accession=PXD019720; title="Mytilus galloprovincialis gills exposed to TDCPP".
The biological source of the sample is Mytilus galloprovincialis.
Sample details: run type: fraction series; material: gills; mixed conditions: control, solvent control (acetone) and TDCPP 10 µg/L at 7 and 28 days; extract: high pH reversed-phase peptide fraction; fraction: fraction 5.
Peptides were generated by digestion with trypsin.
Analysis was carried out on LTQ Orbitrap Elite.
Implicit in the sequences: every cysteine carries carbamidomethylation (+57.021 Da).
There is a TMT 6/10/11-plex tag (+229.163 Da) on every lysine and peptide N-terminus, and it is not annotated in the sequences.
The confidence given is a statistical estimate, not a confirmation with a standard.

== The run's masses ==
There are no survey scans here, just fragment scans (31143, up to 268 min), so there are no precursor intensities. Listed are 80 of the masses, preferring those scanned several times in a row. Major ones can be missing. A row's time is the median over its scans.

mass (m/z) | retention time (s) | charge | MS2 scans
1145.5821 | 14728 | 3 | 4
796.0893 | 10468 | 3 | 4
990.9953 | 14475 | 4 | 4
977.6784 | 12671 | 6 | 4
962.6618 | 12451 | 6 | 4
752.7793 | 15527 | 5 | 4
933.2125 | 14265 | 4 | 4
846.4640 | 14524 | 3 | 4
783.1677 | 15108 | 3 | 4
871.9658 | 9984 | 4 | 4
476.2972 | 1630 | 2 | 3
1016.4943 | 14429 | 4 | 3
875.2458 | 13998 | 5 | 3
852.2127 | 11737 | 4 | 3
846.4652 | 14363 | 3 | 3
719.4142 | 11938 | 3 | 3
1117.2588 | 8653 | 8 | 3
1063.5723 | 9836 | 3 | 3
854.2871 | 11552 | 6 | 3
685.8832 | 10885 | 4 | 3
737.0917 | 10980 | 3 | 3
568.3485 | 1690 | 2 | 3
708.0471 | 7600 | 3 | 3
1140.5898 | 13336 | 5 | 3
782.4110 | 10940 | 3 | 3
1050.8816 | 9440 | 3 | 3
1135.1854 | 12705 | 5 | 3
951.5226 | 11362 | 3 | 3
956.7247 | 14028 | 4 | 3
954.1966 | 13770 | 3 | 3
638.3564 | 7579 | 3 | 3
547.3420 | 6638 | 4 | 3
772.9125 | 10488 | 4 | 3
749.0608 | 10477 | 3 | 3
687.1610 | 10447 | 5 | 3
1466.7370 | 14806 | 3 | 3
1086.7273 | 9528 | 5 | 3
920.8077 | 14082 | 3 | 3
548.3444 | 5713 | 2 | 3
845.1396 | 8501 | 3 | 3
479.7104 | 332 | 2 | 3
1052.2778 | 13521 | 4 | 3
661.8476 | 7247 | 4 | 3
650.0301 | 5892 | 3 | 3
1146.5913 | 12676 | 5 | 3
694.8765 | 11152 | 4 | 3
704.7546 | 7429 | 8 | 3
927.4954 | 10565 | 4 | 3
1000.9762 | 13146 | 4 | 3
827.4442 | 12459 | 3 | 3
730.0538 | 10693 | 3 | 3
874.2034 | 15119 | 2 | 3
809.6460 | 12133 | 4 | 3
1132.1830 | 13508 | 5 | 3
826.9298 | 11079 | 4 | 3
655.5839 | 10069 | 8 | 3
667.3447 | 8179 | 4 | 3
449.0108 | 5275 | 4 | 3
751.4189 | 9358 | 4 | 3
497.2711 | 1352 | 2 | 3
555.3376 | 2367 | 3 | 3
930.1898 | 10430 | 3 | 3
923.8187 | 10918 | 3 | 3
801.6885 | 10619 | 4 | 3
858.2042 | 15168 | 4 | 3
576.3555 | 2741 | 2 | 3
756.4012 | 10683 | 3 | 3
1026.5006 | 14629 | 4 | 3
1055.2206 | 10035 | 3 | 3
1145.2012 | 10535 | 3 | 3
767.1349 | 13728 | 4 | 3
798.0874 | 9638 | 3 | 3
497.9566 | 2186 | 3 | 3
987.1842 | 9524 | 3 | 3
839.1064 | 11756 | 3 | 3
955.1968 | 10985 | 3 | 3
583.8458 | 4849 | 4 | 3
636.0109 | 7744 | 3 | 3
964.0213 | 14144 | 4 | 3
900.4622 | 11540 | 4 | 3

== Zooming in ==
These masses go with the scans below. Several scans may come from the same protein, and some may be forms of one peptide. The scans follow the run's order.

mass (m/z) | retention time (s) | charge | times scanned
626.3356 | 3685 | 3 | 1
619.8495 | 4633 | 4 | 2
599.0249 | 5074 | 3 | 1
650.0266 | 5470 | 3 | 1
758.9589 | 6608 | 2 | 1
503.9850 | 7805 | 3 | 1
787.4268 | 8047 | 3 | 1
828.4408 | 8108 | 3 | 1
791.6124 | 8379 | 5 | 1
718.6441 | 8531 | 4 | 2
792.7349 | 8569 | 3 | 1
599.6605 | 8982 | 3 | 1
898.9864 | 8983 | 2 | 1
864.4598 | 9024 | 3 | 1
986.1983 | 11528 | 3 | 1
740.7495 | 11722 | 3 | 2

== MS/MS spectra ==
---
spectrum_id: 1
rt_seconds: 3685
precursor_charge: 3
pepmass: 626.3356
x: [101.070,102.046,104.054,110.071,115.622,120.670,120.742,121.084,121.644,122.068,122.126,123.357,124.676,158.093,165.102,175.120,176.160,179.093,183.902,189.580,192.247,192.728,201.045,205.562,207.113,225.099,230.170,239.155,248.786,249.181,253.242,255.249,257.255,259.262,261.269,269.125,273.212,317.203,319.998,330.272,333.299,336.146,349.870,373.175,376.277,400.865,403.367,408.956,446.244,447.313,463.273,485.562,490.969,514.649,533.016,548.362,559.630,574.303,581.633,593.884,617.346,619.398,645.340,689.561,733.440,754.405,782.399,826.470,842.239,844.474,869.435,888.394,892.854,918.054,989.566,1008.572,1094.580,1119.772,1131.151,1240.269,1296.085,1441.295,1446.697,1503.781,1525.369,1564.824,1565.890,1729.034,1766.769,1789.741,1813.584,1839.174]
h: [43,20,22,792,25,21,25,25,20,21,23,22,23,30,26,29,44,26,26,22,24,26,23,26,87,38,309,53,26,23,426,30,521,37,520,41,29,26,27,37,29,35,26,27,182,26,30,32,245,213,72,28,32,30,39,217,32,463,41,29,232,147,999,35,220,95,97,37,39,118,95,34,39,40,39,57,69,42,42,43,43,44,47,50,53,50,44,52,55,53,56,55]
Ion assignments: y1 +K = 376.277, y2 +A = 447.313, y3 +T = 548.362, y4 +A = 619.398, y5 +N = 733.440, y7 +FQ = 1008.572, b2 +TD = 446.244, b3 +Q = 574.303, b4 +A = 645.340, b5 +H = 782.399, b6 +S = 869.435, y6-NH3 = 844.474, a4 = 617.346, a5 = 754.405, int(HS) = 225.099, imm Q = 101.070, imm H = 110.071, tag ion = 230.170
Sequence: TDQAHSFQNATAK
Conf.: 0.99
Protein: Polypyrimidine tract-binding protein 1 (MGAL_10B090586, A0A8B6BKT4)

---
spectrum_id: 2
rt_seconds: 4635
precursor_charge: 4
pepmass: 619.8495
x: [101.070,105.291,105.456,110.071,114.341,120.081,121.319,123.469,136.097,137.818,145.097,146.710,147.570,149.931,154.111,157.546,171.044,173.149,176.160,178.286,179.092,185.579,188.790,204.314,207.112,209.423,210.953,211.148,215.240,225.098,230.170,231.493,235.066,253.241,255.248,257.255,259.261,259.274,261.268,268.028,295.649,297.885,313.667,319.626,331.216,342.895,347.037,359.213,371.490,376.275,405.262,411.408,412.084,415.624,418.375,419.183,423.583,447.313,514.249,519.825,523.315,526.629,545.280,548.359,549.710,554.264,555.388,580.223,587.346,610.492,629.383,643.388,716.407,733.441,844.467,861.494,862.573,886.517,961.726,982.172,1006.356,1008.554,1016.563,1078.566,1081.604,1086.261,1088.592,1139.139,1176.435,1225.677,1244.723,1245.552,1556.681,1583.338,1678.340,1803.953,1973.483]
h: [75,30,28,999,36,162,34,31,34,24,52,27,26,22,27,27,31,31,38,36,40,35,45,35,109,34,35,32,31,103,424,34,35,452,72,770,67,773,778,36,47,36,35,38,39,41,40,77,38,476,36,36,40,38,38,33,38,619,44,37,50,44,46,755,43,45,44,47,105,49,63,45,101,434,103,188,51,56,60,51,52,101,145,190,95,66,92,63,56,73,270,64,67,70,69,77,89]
Compared with scan 1, this peptide measures about 599.38 Da heavier. Recurring here: that scan's y1, y2, y3 and y5. Moved by the same mass: scan 1's b4 to 1244.723 (b7 here).
Ion assignments: y1 +K = 376.275, y2 +A = 447.313, y3 +T = 548.359, y5 +NA = 733.441, y6 +Q = 861.494, b1 +E = 359.213, b5^2 = 523.315, b6^2 +Q = 587.346, b7 +A = 1244.723, y5-NH3 = 716.407, y6-NH3 = 844.467, y8-NH3 = 1078.566, a1 = 331.216, int(HS) = 225.098, imm Q = 101.070, imm H = 110.071, imm F = 120.081, tag ion = 230.170
Sequence: ELKTDQAHSFQNATAK
Conf.: 0.99
Protein: Polypyrimidine tract-binding protein 1 (MGAL_10B090586, A0A8B6BKT4)

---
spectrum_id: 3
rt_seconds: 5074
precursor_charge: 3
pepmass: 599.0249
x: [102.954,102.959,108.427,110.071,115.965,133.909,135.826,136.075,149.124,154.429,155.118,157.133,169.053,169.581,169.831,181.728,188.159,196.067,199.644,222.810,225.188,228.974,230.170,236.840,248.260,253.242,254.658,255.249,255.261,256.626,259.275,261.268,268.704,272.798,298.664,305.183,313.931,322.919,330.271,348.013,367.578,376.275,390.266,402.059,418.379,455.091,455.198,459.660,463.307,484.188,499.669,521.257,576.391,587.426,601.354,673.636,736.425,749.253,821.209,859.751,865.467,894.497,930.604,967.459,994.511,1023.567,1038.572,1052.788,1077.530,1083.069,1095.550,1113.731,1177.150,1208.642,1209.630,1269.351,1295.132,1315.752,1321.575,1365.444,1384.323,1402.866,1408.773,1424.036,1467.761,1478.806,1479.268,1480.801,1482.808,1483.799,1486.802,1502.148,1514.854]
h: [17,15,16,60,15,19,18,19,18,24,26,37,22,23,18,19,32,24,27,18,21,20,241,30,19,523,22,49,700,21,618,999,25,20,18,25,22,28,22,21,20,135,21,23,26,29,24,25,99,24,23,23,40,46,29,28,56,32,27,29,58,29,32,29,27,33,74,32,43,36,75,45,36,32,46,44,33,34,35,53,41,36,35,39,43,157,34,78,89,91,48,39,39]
Ion assignments: y1 +K = 376.275, y2 +S = 463.307, y3 +L = 576.391, y4 +C = 736.425, y5 +E = 865.467, y6 +E = 994.511, y7 +T = 1095.550, y8 +I = 1208.642, b1 +K = 587.426, b4 +ITE = 930.604, tag ion = 230.170
Sequence: KITEECLSK
Conf.: 0.90
Protein: Chitin-binding type-4 domain-containing protein (MGAL_10B079766, A0A8B6HPZ3)

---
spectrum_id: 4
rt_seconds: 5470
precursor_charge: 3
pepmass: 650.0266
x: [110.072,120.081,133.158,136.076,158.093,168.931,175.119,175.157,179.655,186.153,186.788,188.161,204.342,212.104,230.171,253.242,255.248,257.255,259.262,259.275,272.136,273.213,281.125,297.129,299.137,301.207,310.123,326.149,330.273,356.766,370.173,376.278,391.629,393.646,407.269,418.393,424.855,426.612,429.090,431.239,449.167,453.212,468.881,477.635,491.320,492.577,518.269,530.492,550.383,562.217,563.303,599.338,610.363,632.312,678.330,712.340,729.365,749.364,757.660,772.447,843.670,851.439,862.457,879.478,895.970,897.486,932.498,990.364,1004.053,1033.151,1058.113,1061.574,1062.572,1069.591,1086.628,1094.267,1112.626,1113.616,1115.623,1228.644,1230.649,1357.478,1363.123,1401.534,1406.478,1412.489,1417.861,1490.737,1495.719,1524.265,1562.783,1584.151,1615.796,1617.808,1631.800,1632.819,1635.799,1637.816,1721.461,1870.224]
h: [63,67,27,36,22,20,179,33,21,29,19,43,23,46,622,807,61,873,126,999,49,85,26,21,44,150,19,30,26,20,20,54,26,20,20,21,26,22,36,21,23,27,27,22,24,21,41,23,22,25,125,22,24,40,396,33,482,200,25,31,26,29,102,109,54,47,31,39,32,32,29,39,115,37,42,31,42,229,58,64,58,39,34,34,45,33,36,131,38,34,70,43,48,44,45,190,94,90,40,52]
Ion assignments: y1 +R = 175.119, y4 +AAN = 431.239, y5 +S = 518.269, y6 +N = 632.312, y7 +P = 729.365, y8 +K = 1086.628, b1 +A = 301.207, b3 +FD = 563.303, b4 +D = 678.330, b5 +A = 749.364, b6 +L = 862.457, b7^2 +K = 610.363, y1-NH3 = 158.093, y2-NH3 = 272.136, y7-NH3 = 712.340, y8-NH3 = 1069.591, a1 = 273.213, int(PNS-H2O) = 281.125, int(PNS) = 299.137, int(PNSA) = 370.173, int(FDDA) = 449.167, imm F = 120.081, tag ion = 230.171
Sequence: AFDDALKPNSAANR
Conf.: 0.99
Protein: WAPL domain-containing protein (MGAL_10B043489, A0A8B6F3G6)

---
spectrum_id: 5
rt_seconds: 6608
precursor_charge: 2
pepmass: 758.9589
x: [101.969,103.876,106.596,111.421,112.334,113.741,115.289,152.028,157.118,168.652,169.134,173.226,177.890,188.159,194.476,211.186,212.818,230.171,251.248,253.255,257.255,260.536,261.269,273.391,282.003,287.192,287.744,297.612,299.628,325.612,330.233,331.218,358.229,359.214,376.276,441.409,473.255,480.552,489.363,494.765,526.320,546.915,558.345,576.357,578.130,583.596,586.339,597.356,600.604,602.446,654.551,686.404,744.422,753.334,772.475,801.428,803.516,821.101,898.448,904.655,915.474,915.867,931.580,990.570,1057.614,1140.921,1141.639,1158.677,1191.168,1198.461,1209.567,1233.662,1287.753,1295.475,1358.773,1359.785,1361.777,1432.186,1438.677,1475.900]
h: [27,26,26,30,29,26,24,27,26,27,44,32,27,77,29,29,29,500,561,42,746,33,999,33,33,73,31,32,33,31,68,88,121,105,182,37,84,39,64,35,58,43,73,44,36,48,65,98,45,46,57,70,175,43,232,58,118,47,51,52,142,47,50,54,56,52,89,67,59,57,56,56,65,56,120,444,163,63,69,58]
Ion assignments: y1 +K = 376.276, y2 +L = 489.363, y3 +L = 602.446, y5 +SN = 803.516, y6 +Q = 931.580, b1 +E = 359.214, b2 +N = 473.255, b3 +L = 586.339, b5 +QS = 801.428, b6 +N = 915.474, b8 +LL = 1141.639, b6-NH3 = 898.448, a1 = 331.218, a3 = 558.345, tag ion = 230.171
Sequence: ENLQSNLLK
Conf.: 0.95
Protein: Telomerase protein component 1 (MGAL_10B058065, A0A8B6GUY8)

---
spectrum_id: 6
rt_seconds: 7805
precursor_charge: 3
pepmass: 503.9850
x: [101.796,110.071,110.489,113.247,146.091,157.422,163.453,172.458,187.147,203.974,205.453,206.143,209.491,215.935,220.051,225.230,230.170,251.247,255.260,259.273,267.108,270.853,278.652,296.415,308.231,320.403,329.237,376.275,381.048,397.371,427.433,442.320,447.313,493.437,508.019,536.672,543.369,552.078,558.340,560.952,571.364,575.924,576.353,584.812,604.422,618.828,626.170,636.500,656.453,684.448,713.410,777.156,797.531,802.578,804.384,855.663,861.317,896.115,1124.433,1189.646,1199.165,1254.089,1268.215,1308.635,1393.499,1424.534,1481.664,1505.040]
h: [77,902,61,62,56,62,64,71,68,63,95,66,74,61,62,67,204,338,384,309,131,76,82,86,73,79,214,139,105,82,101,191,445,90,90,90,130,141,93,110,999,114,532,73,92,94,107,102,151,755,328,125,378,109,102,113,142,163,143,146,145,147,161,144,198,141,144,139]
Ion assignments: y1 +K = 376.275, y2 +A = 447.313, y3 +E = 576.353, y4 +H = 713.410, b1 +V = 329.237, b2 +L = 442.320, b3 +E = 571.364, b4 +L = 684.448, b5 +I = 797.531, y3-H2O = 558.340, a3 = 543.369, a4 = 656.453, int(HE) = 267.108, imm H = 110.071, tag ion = 230.170
Sequence: VLELIHEAK
Conf.: 0.99
Protein: Dynein heavy chain, axonemal (MGAL_10B017921, A0A8B6F8K2)

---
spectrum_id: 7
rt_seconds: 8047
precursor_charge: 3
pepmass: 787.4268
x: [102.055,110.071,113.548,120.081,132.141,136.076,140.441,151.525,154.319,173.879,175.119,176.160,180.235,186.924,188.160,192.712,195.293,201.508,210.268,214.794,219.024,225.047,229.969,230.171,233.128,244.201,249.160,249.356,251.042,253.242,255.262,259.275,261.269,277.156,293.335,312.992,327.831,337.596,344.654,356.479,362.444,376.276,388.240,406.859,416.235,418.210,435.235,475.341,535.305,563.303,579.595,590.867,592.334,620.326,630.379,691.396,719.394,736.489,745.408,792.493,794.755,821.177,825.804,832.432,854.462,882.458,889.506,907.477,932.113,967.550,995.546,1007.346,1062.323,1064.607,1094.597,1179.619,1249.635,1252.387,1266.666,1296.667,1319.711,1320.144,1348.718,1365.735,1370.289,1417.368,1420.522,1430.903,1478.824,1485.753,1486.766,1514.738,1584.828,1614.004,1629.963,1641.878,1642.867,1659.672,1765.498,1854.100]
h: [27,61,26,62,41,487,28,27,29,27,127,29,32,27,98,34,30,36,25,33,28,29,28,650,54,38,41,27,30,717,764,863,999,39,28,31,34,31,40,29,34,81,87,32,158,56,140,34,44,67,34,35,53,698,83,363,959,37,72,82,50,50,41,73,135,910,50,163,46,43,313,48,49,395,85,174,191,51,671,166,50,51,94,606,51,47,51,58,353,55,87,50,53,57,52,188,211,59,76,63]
Ion assignments: y1 +R = 175.119, y3 +PY = 435.235, y4 +K = 792.493, y7 +GTN = 1064.607, y9 +SD = 1266.666, y10 +V = 1365.735, y11 +L = 1478.824, y12 +Y = 1641.878, b2 +GE = 416.235, b3 +F = 563.303, b4 +G = 620.326, b5 +V = 719.394, b6 +Y = 882.458, b7 +L = 995.546, b10 +VSD = 1296.667, y3-NH3 = 418.210, y5-NH3 = 889.506, y9-NH3 = 1249.635, y10-NH3 = 1348.718, a2 = 388.240, a3 = 535.305, a4 = 592.334, a5 = 691.396, a6 = 854.462, a7 = 967.550, int(YL-CO) = 249.160, int(YL) = 277.156, int(GTNK) = 630.379, imm E = 102.055, imm F = 120.081, imm Y = 136.076, tag ion = 230.171
Sequence: GEFGVYLVSDGTNKPYR
Conf.: 0.99
Protein: Complex I-49kD (MGAL_10B067506, A0A8B6F6I0)

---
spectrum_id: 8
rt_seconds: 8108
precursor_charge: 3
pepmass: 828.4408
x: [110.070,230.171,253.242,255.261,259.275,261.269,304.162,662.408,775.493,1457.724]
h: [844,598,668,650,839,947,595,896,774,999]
Ion assignments: y2 +ER = 304.162, y13 = 1457.724, b4 = 662.408, b5 +I = 775.493, imm H = 110.070, tag ion = 230.171
Sequence: ATLFINHPNTGEILVNTDER
Conf.: 0.60
Could also be: another sequence or form (confidence 0.40)
Protein: Dynein heavy chain, axonemal (MGAL_10B017921, A0A8B6F8K2), if the peptide is right

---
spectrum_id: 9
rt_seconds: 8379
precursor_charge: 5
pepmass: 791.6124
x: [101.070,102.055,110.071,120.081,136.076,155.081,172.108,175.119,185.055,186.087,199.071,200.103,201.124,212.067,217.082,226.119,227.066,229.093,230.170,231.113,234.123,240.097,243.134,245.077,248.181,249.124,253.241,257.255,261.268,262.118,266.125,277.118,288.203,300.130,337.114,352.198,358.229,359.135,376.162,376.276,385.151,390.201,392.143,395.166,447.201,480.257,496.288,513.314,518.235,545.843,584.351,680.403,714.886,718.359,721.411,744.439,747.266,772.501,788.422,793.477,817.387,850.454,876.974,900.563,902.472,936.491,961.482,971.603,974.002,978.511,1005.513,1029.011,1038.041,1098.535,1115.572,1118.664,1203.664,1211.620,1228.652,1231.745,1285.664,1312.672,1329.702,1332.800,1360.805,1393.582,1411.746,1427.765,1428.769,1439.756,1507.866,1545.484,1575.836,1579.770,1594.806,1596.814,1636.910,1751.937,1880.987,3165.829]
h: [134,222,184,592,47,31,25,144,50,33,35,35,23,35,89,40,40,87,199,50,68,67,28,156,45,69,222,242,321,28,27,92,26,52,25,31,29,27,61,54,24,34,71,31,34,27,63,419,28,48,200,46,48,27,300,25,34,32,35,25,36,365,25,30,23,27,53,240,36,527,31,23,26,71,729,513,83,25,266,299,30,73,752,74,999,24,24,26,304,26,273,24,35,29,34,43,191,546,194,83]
Ion assignments: y1 +R = 175.119, y2 +I = 288.203, y4 +PQ = 513.314, y5 +A = 584.351, y6 +H = 721.411, y7 +E = 850.454, y8 +Q = 978.511, y9 +H = 1115.572, y10 +L = 1228.652, y11 +T = 1329.702, y12 +V = 1428.769, y12^2 = 714.886, y13 +F = 1575.836, y13^2 = 788.422, y15^2 +NN = 902.472, b1 +Q = 358.229, b3 +KG = 772.501, b4 +Q = 900.563, b5 +A = 971.603, b6 +F = 1118.664, b7 +L = 1231.745, b8 +E = 1360.805, b9 +F = 1507.866, b10 +E = 1636.910, b11 +D = 1751.937, b12 +E = 1880.987, y4-NH3 = 496.288, y8-NH3 = 961.482, y9-NH3 = 1098.535, y10-NH3 = 1211.620, y11-NH3 = 1312.672, y12-NH3 = 1411.746, y18-NH3^2 = 1029.011, a8 = 1332.800, int(QA-CO) = 172.108, int(GQ) = 186.087, int(QA) = 200.103, int(VT) = 201.124, int(ED-CO) = 217.082, int(PQ) = 226.119, int(ED-H2O) = 227.066, int(NN) = 229.093, int(NF-CO) = 234.123, int(LE) = 243.134, int(ED) = 245.077, int(EF-CO) = 249.124, int(NF) = 262.118, int(HQ) = 266.125, int(EF) = 277.118, int(ANN) = 300.130, int(TLH) = 352.198, int(NNF) = 376.162, int(FLE) = 390.201, int(FED) = 392.143, int(HQE) = 395.166, int(ANNF) = 447.201, int(TLHQ) = 480.257, imm Q = 101.070, imm E = 102.055, imm H = 110.071, imm F = 120.081, tag ion = 230.170
Sequence: QKGQAFLEFEDEQAANNFVTLHQEHAPQIR
Conf.: 0.99
Protein: Polypyrimidine tract-binding protein 1 (MGAL_10B090586, A0A8B6BKT4)

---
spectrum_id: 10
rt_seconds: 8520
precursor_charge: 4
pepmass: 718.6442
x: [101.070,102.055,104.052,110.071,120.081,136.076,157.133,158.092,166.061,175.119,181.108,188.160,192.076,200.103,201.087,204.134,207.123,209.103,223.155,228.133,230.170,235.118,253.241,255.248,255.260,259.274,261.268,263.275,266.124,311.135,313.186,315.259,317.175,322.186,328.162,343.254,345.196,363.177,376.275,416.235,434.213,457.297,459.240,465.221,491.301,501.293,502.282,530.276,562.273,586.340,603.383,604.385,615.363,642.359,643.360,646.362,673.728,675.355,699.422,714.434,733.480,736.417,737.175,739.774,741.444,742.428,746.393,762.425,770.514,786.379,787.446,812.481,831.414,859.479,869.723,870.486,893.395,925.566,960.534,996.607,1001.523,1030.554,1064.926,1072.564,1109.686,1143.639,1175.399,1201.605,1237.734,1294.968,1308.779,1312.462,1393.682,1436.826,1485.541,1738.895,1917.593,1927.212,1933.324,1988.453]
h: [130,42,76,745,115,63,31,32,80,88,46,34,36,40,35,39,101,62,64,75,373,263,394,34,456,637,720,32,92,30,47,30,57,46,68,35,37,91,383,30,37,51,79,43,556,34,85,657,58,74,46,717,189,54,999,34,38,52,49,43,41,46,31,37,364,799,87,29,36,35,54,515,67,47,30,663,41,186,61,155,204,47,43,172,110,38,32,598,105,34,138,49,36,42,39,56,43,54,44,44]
Ion assignments: y1 +K = 376.275, y2 +D = 491.301, y3 +L = 604.385, y4 +H = 741.444, y5 +A = 812.481, y6 +I = 925.566, y7 +A = 996.607, y8 +L = 1109.686, y9 +Q = 1237.734, y10 +A = 1308.779, y11 +Q = 1436.826, y12^2 +H = 787.446, b1 +D = 345.196, b2 +N = 459.240, b3 +A = 530.276, b4 +L = 643.360, b5 +V = 742.428, b6 +Q = 870.486, b7 +M = 1001.523, b8 +A = 1072.564, b9 +E = 1201.605, a3 = 502.282, a4 = 615.363, a5 = 714.434, int(AH-CO) = 181.108, int(QA) = 200.103, int(AE) = 201.087, int(PH-CO) = 207.123, int(AH) = 209.103, int(VQ) = 228.133, int(PH) = 235.118, int(HQ) = 266.124, int(AQL) = 313.186, int(IAH) = 322.186, int(QAQ) = 328.162, int(PHQ) = 363.177, int(PHQA) = 434.213, int(HQAQ) = 465.221, int(PHQAQ) = 562.273, int(PHQAQL) = 675.355, imm Q = 101.070, imm E = 102.055, imm M = 104.052, imm H = 110.071, tag ion = 230.170
Sequence: DNALVQMAEPHQAQLAIAHLDK
Conf.: 0.99
Protein: Polypyrimidine tract-binding protein 1 (MGAL_10B090586, A0A8B6BKT4)

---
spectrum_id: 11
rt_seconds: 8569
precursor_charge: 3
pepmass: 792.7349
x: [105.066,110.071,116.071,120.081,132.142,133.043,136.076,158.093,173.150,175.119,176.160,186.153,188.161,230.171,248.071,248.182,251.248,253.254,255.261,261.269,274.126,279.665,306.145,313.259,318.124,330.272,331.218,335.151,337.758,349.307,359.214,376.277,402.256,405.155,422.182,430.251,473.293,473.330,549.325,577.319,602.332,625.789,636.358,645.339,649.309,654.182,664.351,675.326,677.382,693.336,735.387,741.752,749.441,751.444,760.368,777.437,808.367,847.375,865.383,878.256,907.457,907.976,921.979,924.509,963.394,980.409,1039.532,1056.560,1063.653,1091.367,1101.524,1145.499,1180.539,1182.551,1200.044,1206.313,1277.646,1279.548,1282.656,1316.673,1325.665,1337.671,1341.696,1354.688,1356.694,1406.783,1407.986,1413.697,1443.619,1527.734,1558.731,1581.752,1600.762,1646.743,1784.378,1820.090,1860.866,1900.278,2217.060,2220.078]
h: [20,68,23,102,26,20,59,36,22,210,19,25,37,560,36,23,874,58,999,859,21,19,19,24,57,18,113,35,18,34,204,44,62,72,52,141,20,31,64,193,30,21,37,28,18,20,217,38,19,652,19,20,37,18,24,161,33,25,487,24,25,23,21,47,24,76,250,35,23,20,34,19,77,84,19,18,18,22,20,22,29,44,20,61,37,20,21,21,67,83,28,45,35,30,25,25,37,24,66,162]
Ion assignments: y1 +R = 175.119, y2 +C = 335.151, y3 +S = 422.182, y6 +GTI = 693.336, y7 +D = 808.367, y8 +G = 865.383, y9 +D = 980.409, y10 +K = 1337.671, b1 +E = 359.214, b2 +A = 430.251, b3 +F = 577.319, b4 +S = 664.351, b5 +L = 777.437, b6 +F = 924.509, b7 +D = 1039.532, y1-NH3 = 158.093, y2-NH3 = 318.124, y3-NH3 = 405.155, y6-H2O = 675.326, y8-H2O = 847.375, y9-NH3 = 963.394, y12-H2O = 1581.752, a1 = 331.218, a2 = 402.256, a3 = 549.325, a4 = 636.358, a5 = 749.441, int(AFS) = 306.145, int(DKDG) = 645.339, int(FDKD) = 735.387, imm F = 120.081, imm C(cam) = 133.043, tag ion = 230.171
Sequence: EAFSLFDKDGDGTISCR
Conf.: 0.99
Protein: a variant or close relative of Sulfhydryl light chain (MGAL_10B062531, A0A8B6FVU8)

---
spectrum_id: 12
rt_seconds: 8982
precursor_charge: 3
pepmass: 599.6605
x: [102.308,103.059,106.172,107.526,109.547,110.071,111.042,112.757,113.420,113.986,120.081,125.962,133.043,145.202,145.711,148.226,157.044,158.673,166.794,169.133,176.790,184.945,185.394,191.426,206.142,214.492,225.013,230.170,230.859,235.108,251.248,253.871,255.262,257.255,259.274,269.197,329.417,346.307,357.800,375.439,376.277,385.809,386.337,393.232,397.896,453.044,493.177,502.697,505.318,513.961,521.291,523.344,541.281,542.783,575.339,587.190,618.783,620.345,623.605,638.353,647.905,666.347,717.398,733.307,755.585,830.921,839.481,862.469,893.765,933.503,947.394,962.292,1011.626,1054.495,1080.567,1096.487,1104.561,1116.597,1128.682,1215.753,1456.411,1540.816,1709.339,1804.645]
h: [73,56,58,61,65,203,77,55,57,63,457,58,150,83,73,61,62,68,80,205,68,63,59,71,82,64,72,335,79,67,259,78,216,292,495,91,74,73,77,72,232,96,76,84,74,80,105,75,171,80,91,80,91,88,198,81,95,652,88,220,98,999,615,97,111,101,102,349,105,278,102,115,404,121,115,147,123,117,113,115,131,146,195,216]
Ion assignments: y1 +K = 376.277, y2 +E = 505.318, y3 +D = 620.345, y4 +P = 717.398, b1 +Y = 393.232, b3 +LC = 666.347, b5 +PV = 862.469, b6 +A = 933.503, b7 +F = 1080.567, a3 = 638.353, imm F = 120.081, imm C(cam) = 133.043, tag ion = 230.170
Sequence: YLCPVAFPDEK
Conf.: 0.99
Protein: Complex I-49kD (MGAL_10B067506, A0A8B6F6I0)

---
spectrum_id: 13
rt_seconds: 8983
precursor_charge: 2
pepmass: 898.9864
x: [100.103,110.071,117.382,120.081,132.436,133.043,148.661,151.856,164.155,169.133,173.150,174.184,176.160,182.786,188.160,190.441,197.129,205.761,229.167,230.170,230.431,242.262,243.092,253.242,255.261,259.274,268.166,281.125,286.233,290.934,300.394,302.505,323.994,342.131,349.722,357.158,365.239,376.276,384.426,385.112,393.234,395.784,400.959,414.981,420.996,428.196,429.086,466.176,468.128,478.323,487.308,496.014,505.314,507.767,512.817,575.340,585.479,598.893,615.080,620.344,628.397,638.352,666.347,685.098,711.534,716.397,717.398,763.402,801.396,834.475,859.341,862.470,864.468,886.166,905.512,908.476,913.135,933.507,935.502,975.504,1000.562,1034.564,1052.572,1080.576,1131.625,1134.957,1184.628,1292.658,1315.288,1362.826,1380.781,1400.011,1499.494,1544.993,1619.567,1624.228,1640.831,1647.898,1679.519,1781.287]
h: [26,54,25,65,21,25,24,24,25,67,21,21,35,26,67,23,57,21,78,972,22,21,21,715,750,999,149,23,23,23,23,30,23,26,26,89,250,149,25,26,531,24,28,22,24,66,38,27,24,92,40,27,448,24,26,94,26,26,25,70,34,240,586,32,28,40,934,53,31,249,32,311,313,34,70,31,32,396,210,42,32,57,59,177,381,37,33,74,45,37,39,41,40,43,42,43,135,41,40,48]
The same neutral mass as scan 12, at another charge and at about the same time. The peaks in common include scan 12's b3, b5, b6, b7, y1, y2, y3 and y4.
Ion assignments: y1 +K = 376.276, y2 +E = 505.314, y3 +D = 620.344, y4 +P = 717.398, y5 +F = 864.468, y6 +A = 935.502, y7 +V = 1034.564, y8 +P = 1131.625, b1 +Y = 393.234, b3 +LC = 666.347, b4 +P = 763.402, b5 +V = 862.470, b6 +A = 933.507, b7 +F = 1080.576, b9 +PD = 1292.658, y2-H2O = 487.308, a1 = 365.239, a2 = 478.323, a3 = 638.352, a5 = 834.475, a6 = 905.512, int(PV-CO) = 169.133, int(PV) = 197.129, int(PVA) = 268.166, int(PDE) = 342.131, int(CPV) = 357.158, int(CPVA) = 428.196, imm F = 120.081, imm C(cam) = 133.043, tag ion = 230.170
Sequence: YLCPVAFPDEK
Conf.: 0.99
Protein: Complex I-49kD (MGAL_10B067506, A0A8B6F6I0)

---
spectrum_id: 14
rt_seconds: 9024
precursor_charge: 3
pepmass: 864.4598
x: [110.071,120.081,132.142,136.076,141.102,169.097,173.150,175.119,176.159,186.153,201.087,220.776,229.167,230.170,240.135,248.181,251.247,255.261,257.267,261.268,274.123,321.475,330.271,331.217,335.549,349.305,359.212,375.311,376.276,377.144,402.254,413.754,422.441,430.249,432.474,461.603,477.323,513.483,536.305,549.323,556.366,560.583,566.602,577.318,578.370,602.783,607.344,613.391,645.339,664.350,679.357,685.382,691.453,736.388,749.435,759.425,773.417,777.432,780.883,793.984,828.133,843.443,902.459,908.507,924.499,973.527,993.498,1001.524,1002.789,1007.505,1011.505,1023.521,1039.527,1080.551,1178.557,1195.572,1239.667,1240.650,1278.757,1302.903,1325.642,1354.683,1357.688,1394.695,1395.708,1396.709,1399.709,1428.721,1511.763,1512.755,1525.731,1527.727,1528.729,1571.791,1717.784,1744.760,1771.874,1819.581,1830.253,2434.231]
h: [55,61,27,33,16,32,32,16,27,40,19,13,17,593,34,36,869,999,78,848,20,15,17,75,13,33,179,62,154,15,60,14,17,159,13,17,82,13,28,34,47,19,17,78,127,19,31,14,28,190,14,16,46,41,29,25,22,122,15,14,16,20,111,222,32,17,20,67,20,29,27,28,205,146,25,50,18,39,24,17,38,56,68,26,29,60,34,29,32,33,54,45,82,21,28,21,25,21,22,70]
Ion assignments: y1 +K = 376.276, y2 +T = 477.323, y3 +T = 578.370, y4 +I = 691.453, y6 +GC = 908.507, y8 +GD = 1080.551, y9 +D = 1195.572, b1 +E = 359.212, b2 +A = 430.249, b3 +F = 577.318, b4 +S = 664.350, b5 +L = 777.432, b6 +F = 924.499, b7 +D = 1039.527, b14^2 = 1007.505, y9-NH3 = 1178.557, b5-H2O = 759.425, a1 = 331.217, a2 = 402.254, a3 = 549.323, a5 = 749.435, int(DKDG) = 645.339, imm F = 120.081, tag ion = 230.170
Sequence: EAFSLFDKDGDGCITTK
Conf.: 0.99
Protein: a variant or close relative of Sulfhydryl light chain (MGAL_10B062531, A0A8B6FVU8)

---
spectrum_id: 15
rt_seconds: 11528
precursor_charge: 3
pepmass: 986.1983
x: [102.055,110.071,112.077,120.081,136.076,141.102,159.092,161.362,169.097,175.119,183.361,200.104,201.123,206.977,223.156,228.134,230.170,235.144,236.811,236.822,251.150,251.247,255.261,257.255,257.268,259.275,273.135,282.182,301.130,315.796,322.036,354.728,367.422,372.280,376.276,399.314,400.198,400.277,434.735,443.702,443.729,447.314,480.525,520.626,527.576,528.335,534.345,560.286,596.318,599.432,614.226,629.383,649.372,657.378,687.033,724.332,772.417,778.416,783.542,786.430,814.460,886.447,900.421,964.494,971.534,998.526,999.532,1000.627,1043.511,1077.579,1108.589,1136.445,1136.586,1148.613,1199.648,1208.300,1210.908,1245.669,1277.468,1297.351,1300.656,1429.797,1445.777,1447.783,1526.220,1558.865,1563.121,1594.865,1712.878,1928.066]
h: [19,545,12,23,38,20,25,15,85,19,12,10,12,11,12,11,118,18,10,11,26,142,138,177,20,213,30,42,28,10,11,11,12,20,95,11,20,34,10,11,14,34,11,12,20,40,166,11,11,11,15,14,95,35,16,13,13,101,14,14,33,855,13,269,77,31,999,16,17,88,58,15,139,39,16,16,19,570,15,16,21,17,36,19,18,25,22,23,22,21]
Ion assignments: y1 +K = 376.276, y2 +A = 447.314, y3 +S = 534.345, y4 +D = 649.372, y5 +E = 778.416, y6 +W = 964.494, y7 +I = 1077.579, y8 +A = 1148.613, y9 +P = 1245.669, y11 +TV = 1445.777, y12 +L = 1558.865, b2 +GI = 400.277, b3 +Q = 528.335, b4 +E = 657.378, b6 +ND = 886.447, b7 +L = 999.532, b8 +H = 1136.586, b8-NH3^2 = 560.286, a2 = 372.280, a4 = 629.383, a7 = 971.534, a8 = 1108.589, int(PA-CO) = 141.102, int(PA) = 169.097, int(TV) = 201.123, int(LH-CO) = 223.156, int(LH) = 251.150, int(HY-CO) = 273.135, int(PAI) = 282.182, int(HY) = 301.130, int(HYV) = 400.198, imm E = 102.055, imm H = 110.071, imm Y = 136.076, imm W = 159.092, tag ion = 230.170
Sequence: GIQENDLHYVLTVPAIWEDSAK
Conf.: 0.99
Protein: Heat shock 70 kDa protein (MGAL_10B050492, A0A8B6ET28)

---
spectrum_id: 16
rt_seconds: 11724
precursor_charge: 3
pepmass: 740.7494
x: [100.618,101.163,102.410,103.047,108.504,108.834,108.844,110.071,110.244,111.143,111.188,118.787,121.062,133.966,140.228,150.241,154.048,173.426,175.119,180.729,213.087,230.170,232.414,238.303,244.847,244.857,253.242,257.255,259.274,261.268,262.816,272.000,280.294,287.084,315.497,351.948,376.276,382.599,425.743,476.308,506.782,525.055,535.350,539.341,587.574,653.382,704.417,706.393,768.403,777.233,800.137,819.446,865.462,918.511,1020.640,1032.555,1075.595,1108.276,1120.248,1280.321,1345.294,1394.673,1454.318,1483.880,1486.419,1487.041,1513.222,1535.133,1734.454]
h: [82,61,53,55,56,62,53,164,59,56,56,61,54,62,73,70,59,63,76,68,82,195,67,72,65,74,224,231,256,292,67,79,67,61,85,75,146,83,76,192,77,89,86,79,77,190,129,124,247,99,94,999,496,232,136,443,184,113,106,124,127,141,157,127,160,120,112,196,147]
Ion assignments: y1 +K = 376.276, y2 +Y = 539.341, y3 +N = 653.382, y4 +D = 768.403, y5 +P = 865.462, y7 +PL = 1075.595, b2 +VF = 476.308, b4 +ID = 704.417, b5 +D = 819.446, b6 +V = 918.511, b7 +N = 1032.555, tag ion = 230.170
Sequence: VFIDDVNLPLPDNYK
Conf.: 0.99
Protein: Dynein heavy chain, axonemal (MGAL_10B017921, A0A8B6F8K2)

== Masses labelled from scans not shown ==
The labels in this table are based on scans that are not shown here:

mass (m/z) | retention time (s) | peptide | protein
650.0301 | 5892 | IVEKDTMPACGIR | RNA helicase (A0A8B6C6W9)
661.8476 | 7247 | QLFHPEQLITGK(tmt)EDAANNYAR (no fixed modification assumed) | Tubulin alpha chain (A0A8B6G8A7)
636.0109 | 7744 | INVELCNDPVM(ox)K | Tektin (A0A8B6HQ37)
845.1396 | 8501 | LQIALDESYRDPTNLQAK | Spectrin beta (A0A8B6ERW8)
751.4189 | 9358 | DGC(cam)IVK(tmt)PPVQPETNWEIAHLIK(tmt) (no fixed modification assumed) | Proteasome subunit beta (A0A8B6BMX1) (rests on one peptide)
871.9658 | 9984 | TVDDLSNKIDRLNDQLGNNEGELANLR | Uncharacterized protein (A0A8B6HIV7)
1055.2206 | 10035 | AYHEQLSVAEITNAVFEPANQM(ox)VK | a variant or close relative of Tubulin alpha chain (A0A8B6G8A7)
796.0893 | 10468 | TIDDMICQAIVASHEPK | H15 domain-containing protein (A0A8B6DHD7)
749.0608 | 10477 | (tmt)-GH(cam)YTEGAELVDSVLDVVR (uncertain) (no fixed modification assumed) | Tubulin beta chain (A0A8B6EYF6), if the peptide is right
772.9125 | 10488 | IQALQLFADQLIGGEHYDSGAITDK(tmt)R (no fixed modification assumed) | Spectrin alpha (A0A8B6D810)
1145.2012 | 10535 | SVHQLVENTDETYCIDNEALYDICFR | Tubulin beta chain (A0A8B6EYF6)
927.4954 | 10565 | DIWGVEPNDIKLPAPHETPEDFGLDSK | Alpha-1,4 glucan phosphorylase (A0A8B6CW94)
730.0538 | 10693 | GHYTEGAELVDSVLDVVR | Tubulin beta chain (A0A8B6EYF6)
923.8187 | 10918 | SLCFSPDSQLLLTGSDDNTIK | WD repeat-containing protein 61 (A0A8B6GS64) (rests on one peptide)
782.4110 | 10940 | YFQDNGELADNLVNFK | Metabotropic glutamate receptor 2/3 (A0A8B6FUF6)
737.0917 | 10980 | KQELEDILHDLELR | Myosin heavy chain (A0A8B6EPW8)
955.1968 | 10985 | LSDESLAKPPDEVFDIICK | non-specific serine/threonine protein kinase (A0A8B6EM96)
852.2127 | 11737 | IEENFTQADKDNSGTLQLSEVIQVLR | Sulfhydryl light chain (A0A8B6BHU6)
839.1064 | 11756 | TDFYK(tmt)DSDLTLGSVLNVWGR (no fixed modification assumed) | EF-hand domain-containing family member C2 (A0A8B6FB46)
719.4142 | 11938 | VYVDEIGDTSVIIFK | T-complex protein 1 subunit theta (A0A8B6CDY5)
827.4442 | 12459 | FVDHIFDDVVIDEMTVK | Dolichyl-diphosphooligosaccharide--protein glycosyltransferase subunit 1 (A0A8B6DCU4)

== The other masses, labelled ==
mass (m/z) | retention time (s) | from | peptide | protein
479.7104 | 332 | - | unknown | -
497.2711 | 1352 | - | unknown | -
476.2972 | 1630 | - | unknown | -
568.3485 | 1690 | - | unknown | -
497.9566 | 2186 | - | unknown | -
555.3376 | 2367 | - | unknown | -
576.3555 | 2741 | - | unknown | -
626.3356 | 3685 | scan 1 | TDQAHSFQNATAK | Polypyrimidine tract-binding protein 1 (A0A8B6BKT4)
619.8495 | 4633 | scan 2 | ELKTDQAHSFQNATAK | Polypyrimidine tract-binding protein 1 (A0A8B6BKT4)
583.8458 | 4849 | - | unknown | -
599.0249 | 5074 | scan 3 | KITEECLSK | Chitin-binding type-4 domain-containing protein (A0A8B6HPZ3)
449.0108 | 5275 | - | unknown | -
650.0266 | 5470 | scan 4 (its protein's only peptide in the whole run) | AFDDALKPNSAANR | WAPL domain-containing protein (A0A8B6F3G6) (rests on one peptide)
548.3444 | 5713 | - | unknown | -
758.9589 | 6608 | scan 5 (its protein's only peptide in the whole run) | ENLQSNLLK | Telomerase protein component 1 (A0A8B6GUY8) (rests on one peptide)
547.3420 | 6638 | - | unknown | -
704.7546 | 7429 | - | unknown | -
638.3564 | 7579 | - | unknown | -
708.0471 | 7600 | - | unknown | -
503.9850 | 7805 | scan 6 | VLELIHEAK | Dynein heavy chain, axonemal (A0A8B6F8K2)
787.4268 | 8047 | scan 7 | GEFGVYLVSDGTNKPYR | Complex I-49kD (A0A8B6F6I0)
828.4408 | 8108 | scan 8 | ATLFINHPNTGEILVNTDER (uncertain) | Dynein heavy chain, axonemal (A0A8B6F8K2), if the peptide is right
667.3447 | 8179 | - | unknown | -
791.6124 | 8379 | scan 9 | QKGQAFLEFEDEQAANNFVTLHQEHAPQIR | Polypyrimidine tract-binding protein 1 (A0A8B6BKT4)
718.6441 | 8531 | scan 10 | DNALVQMAEPHQAQLAIAHLDK | Polypyrimidine tract-binding protein 1 (A0A8B6BKT4)
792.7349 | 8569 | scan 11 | EAFSLFDKDGDGTISCR | a variant or close relative of Sulfhydryl light chain (A0A8B6FVU8)
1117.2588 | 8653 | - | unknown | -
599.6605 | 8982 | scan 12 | YLCPVAFPDEK | Complex I-49kD (A0A8B6F6I0)
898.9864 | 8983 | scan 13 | YLCPVAFPDEK | Complex I-49kD (A0A8B6F6I0)
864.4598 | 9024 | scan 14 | EAFSLFDKDGDGCITTK | a variant or close relative of Sulfhydryl light chain (A0A8B6FVU8)
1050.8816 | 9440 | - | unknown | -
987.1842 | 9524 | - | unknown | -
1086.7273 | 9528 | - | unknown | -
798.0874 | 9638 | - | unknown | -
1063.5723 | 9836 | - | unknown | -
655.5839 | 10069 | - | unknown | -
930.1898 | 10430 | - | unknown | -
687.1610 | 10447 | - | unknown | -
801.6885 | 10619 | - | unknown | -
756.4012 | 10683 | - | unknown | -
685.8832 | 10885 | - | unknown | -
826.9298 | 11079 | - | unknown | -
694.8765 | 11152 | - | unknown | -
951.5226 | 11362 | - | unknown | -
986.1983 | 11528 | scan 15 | GIQENDLHYVLTVPAIWEDSAK | Heat shock 70 kDa protein (A0A8B6ET28)
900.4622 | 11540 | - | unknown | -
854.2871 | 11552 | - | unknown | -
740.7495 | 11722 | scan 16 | VFIDDVNLPLPDNYK | Dynein heavy chain, axonemal (A0A8B6F8K2)
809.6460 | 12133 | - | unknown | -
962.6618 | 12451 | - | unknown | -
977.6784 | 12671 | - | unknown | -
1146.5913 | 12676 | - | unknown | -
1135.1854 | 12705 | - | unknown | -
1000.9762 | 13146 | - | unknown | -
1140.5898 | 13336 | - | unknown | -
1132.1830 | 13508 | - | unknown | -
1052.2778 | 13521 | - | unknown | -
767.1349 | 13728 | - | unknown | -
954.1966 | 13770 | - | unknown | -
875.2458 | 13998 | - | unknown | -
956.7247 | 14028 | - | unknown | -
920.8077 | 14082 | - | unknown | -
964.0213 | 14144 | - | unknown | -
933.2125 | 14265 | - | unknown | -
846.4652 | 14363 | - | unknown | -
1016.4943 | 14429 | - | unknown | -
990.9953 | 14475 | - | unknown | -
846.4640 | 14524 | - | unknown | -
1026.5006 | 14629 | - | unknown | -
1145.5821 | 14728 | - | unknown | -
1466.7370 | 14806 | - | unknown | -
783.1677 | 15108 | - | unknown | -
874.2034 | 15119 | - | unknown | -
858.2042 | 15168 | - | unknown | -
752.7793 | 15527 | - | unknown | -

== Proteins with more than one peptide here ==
- Scans 1, 2, 9 and 10: 4 peptides of Polypyrimidine tract-binding protein 1 (MGAL_10B090586, A0A8B6BKT4). These scans cover residues 114-143, 156-171 and 452-473 of its 607 residues.
- Scans 6 and 16: 2 peptides of Dynein heavy chain, axonemal (MGAL_10B017921, A0A8B6F8K2). These scans cover residues 893-901 and 3014-3028 of its 3166 residues. Scan 8 may belong here too.
- Scans 7, 12 and 13: 2 peptides of Complex I-49kD (MGAL_10B067506, A0A8B6F6I0). These scans cover residues 52-62 and 411-427 of its 469 residues.
- Scans 11 and 14: 2 peptides of Sulfhydryl light chain (MGAL_10B062531, A0A8B6FVU8) or of its close relatives.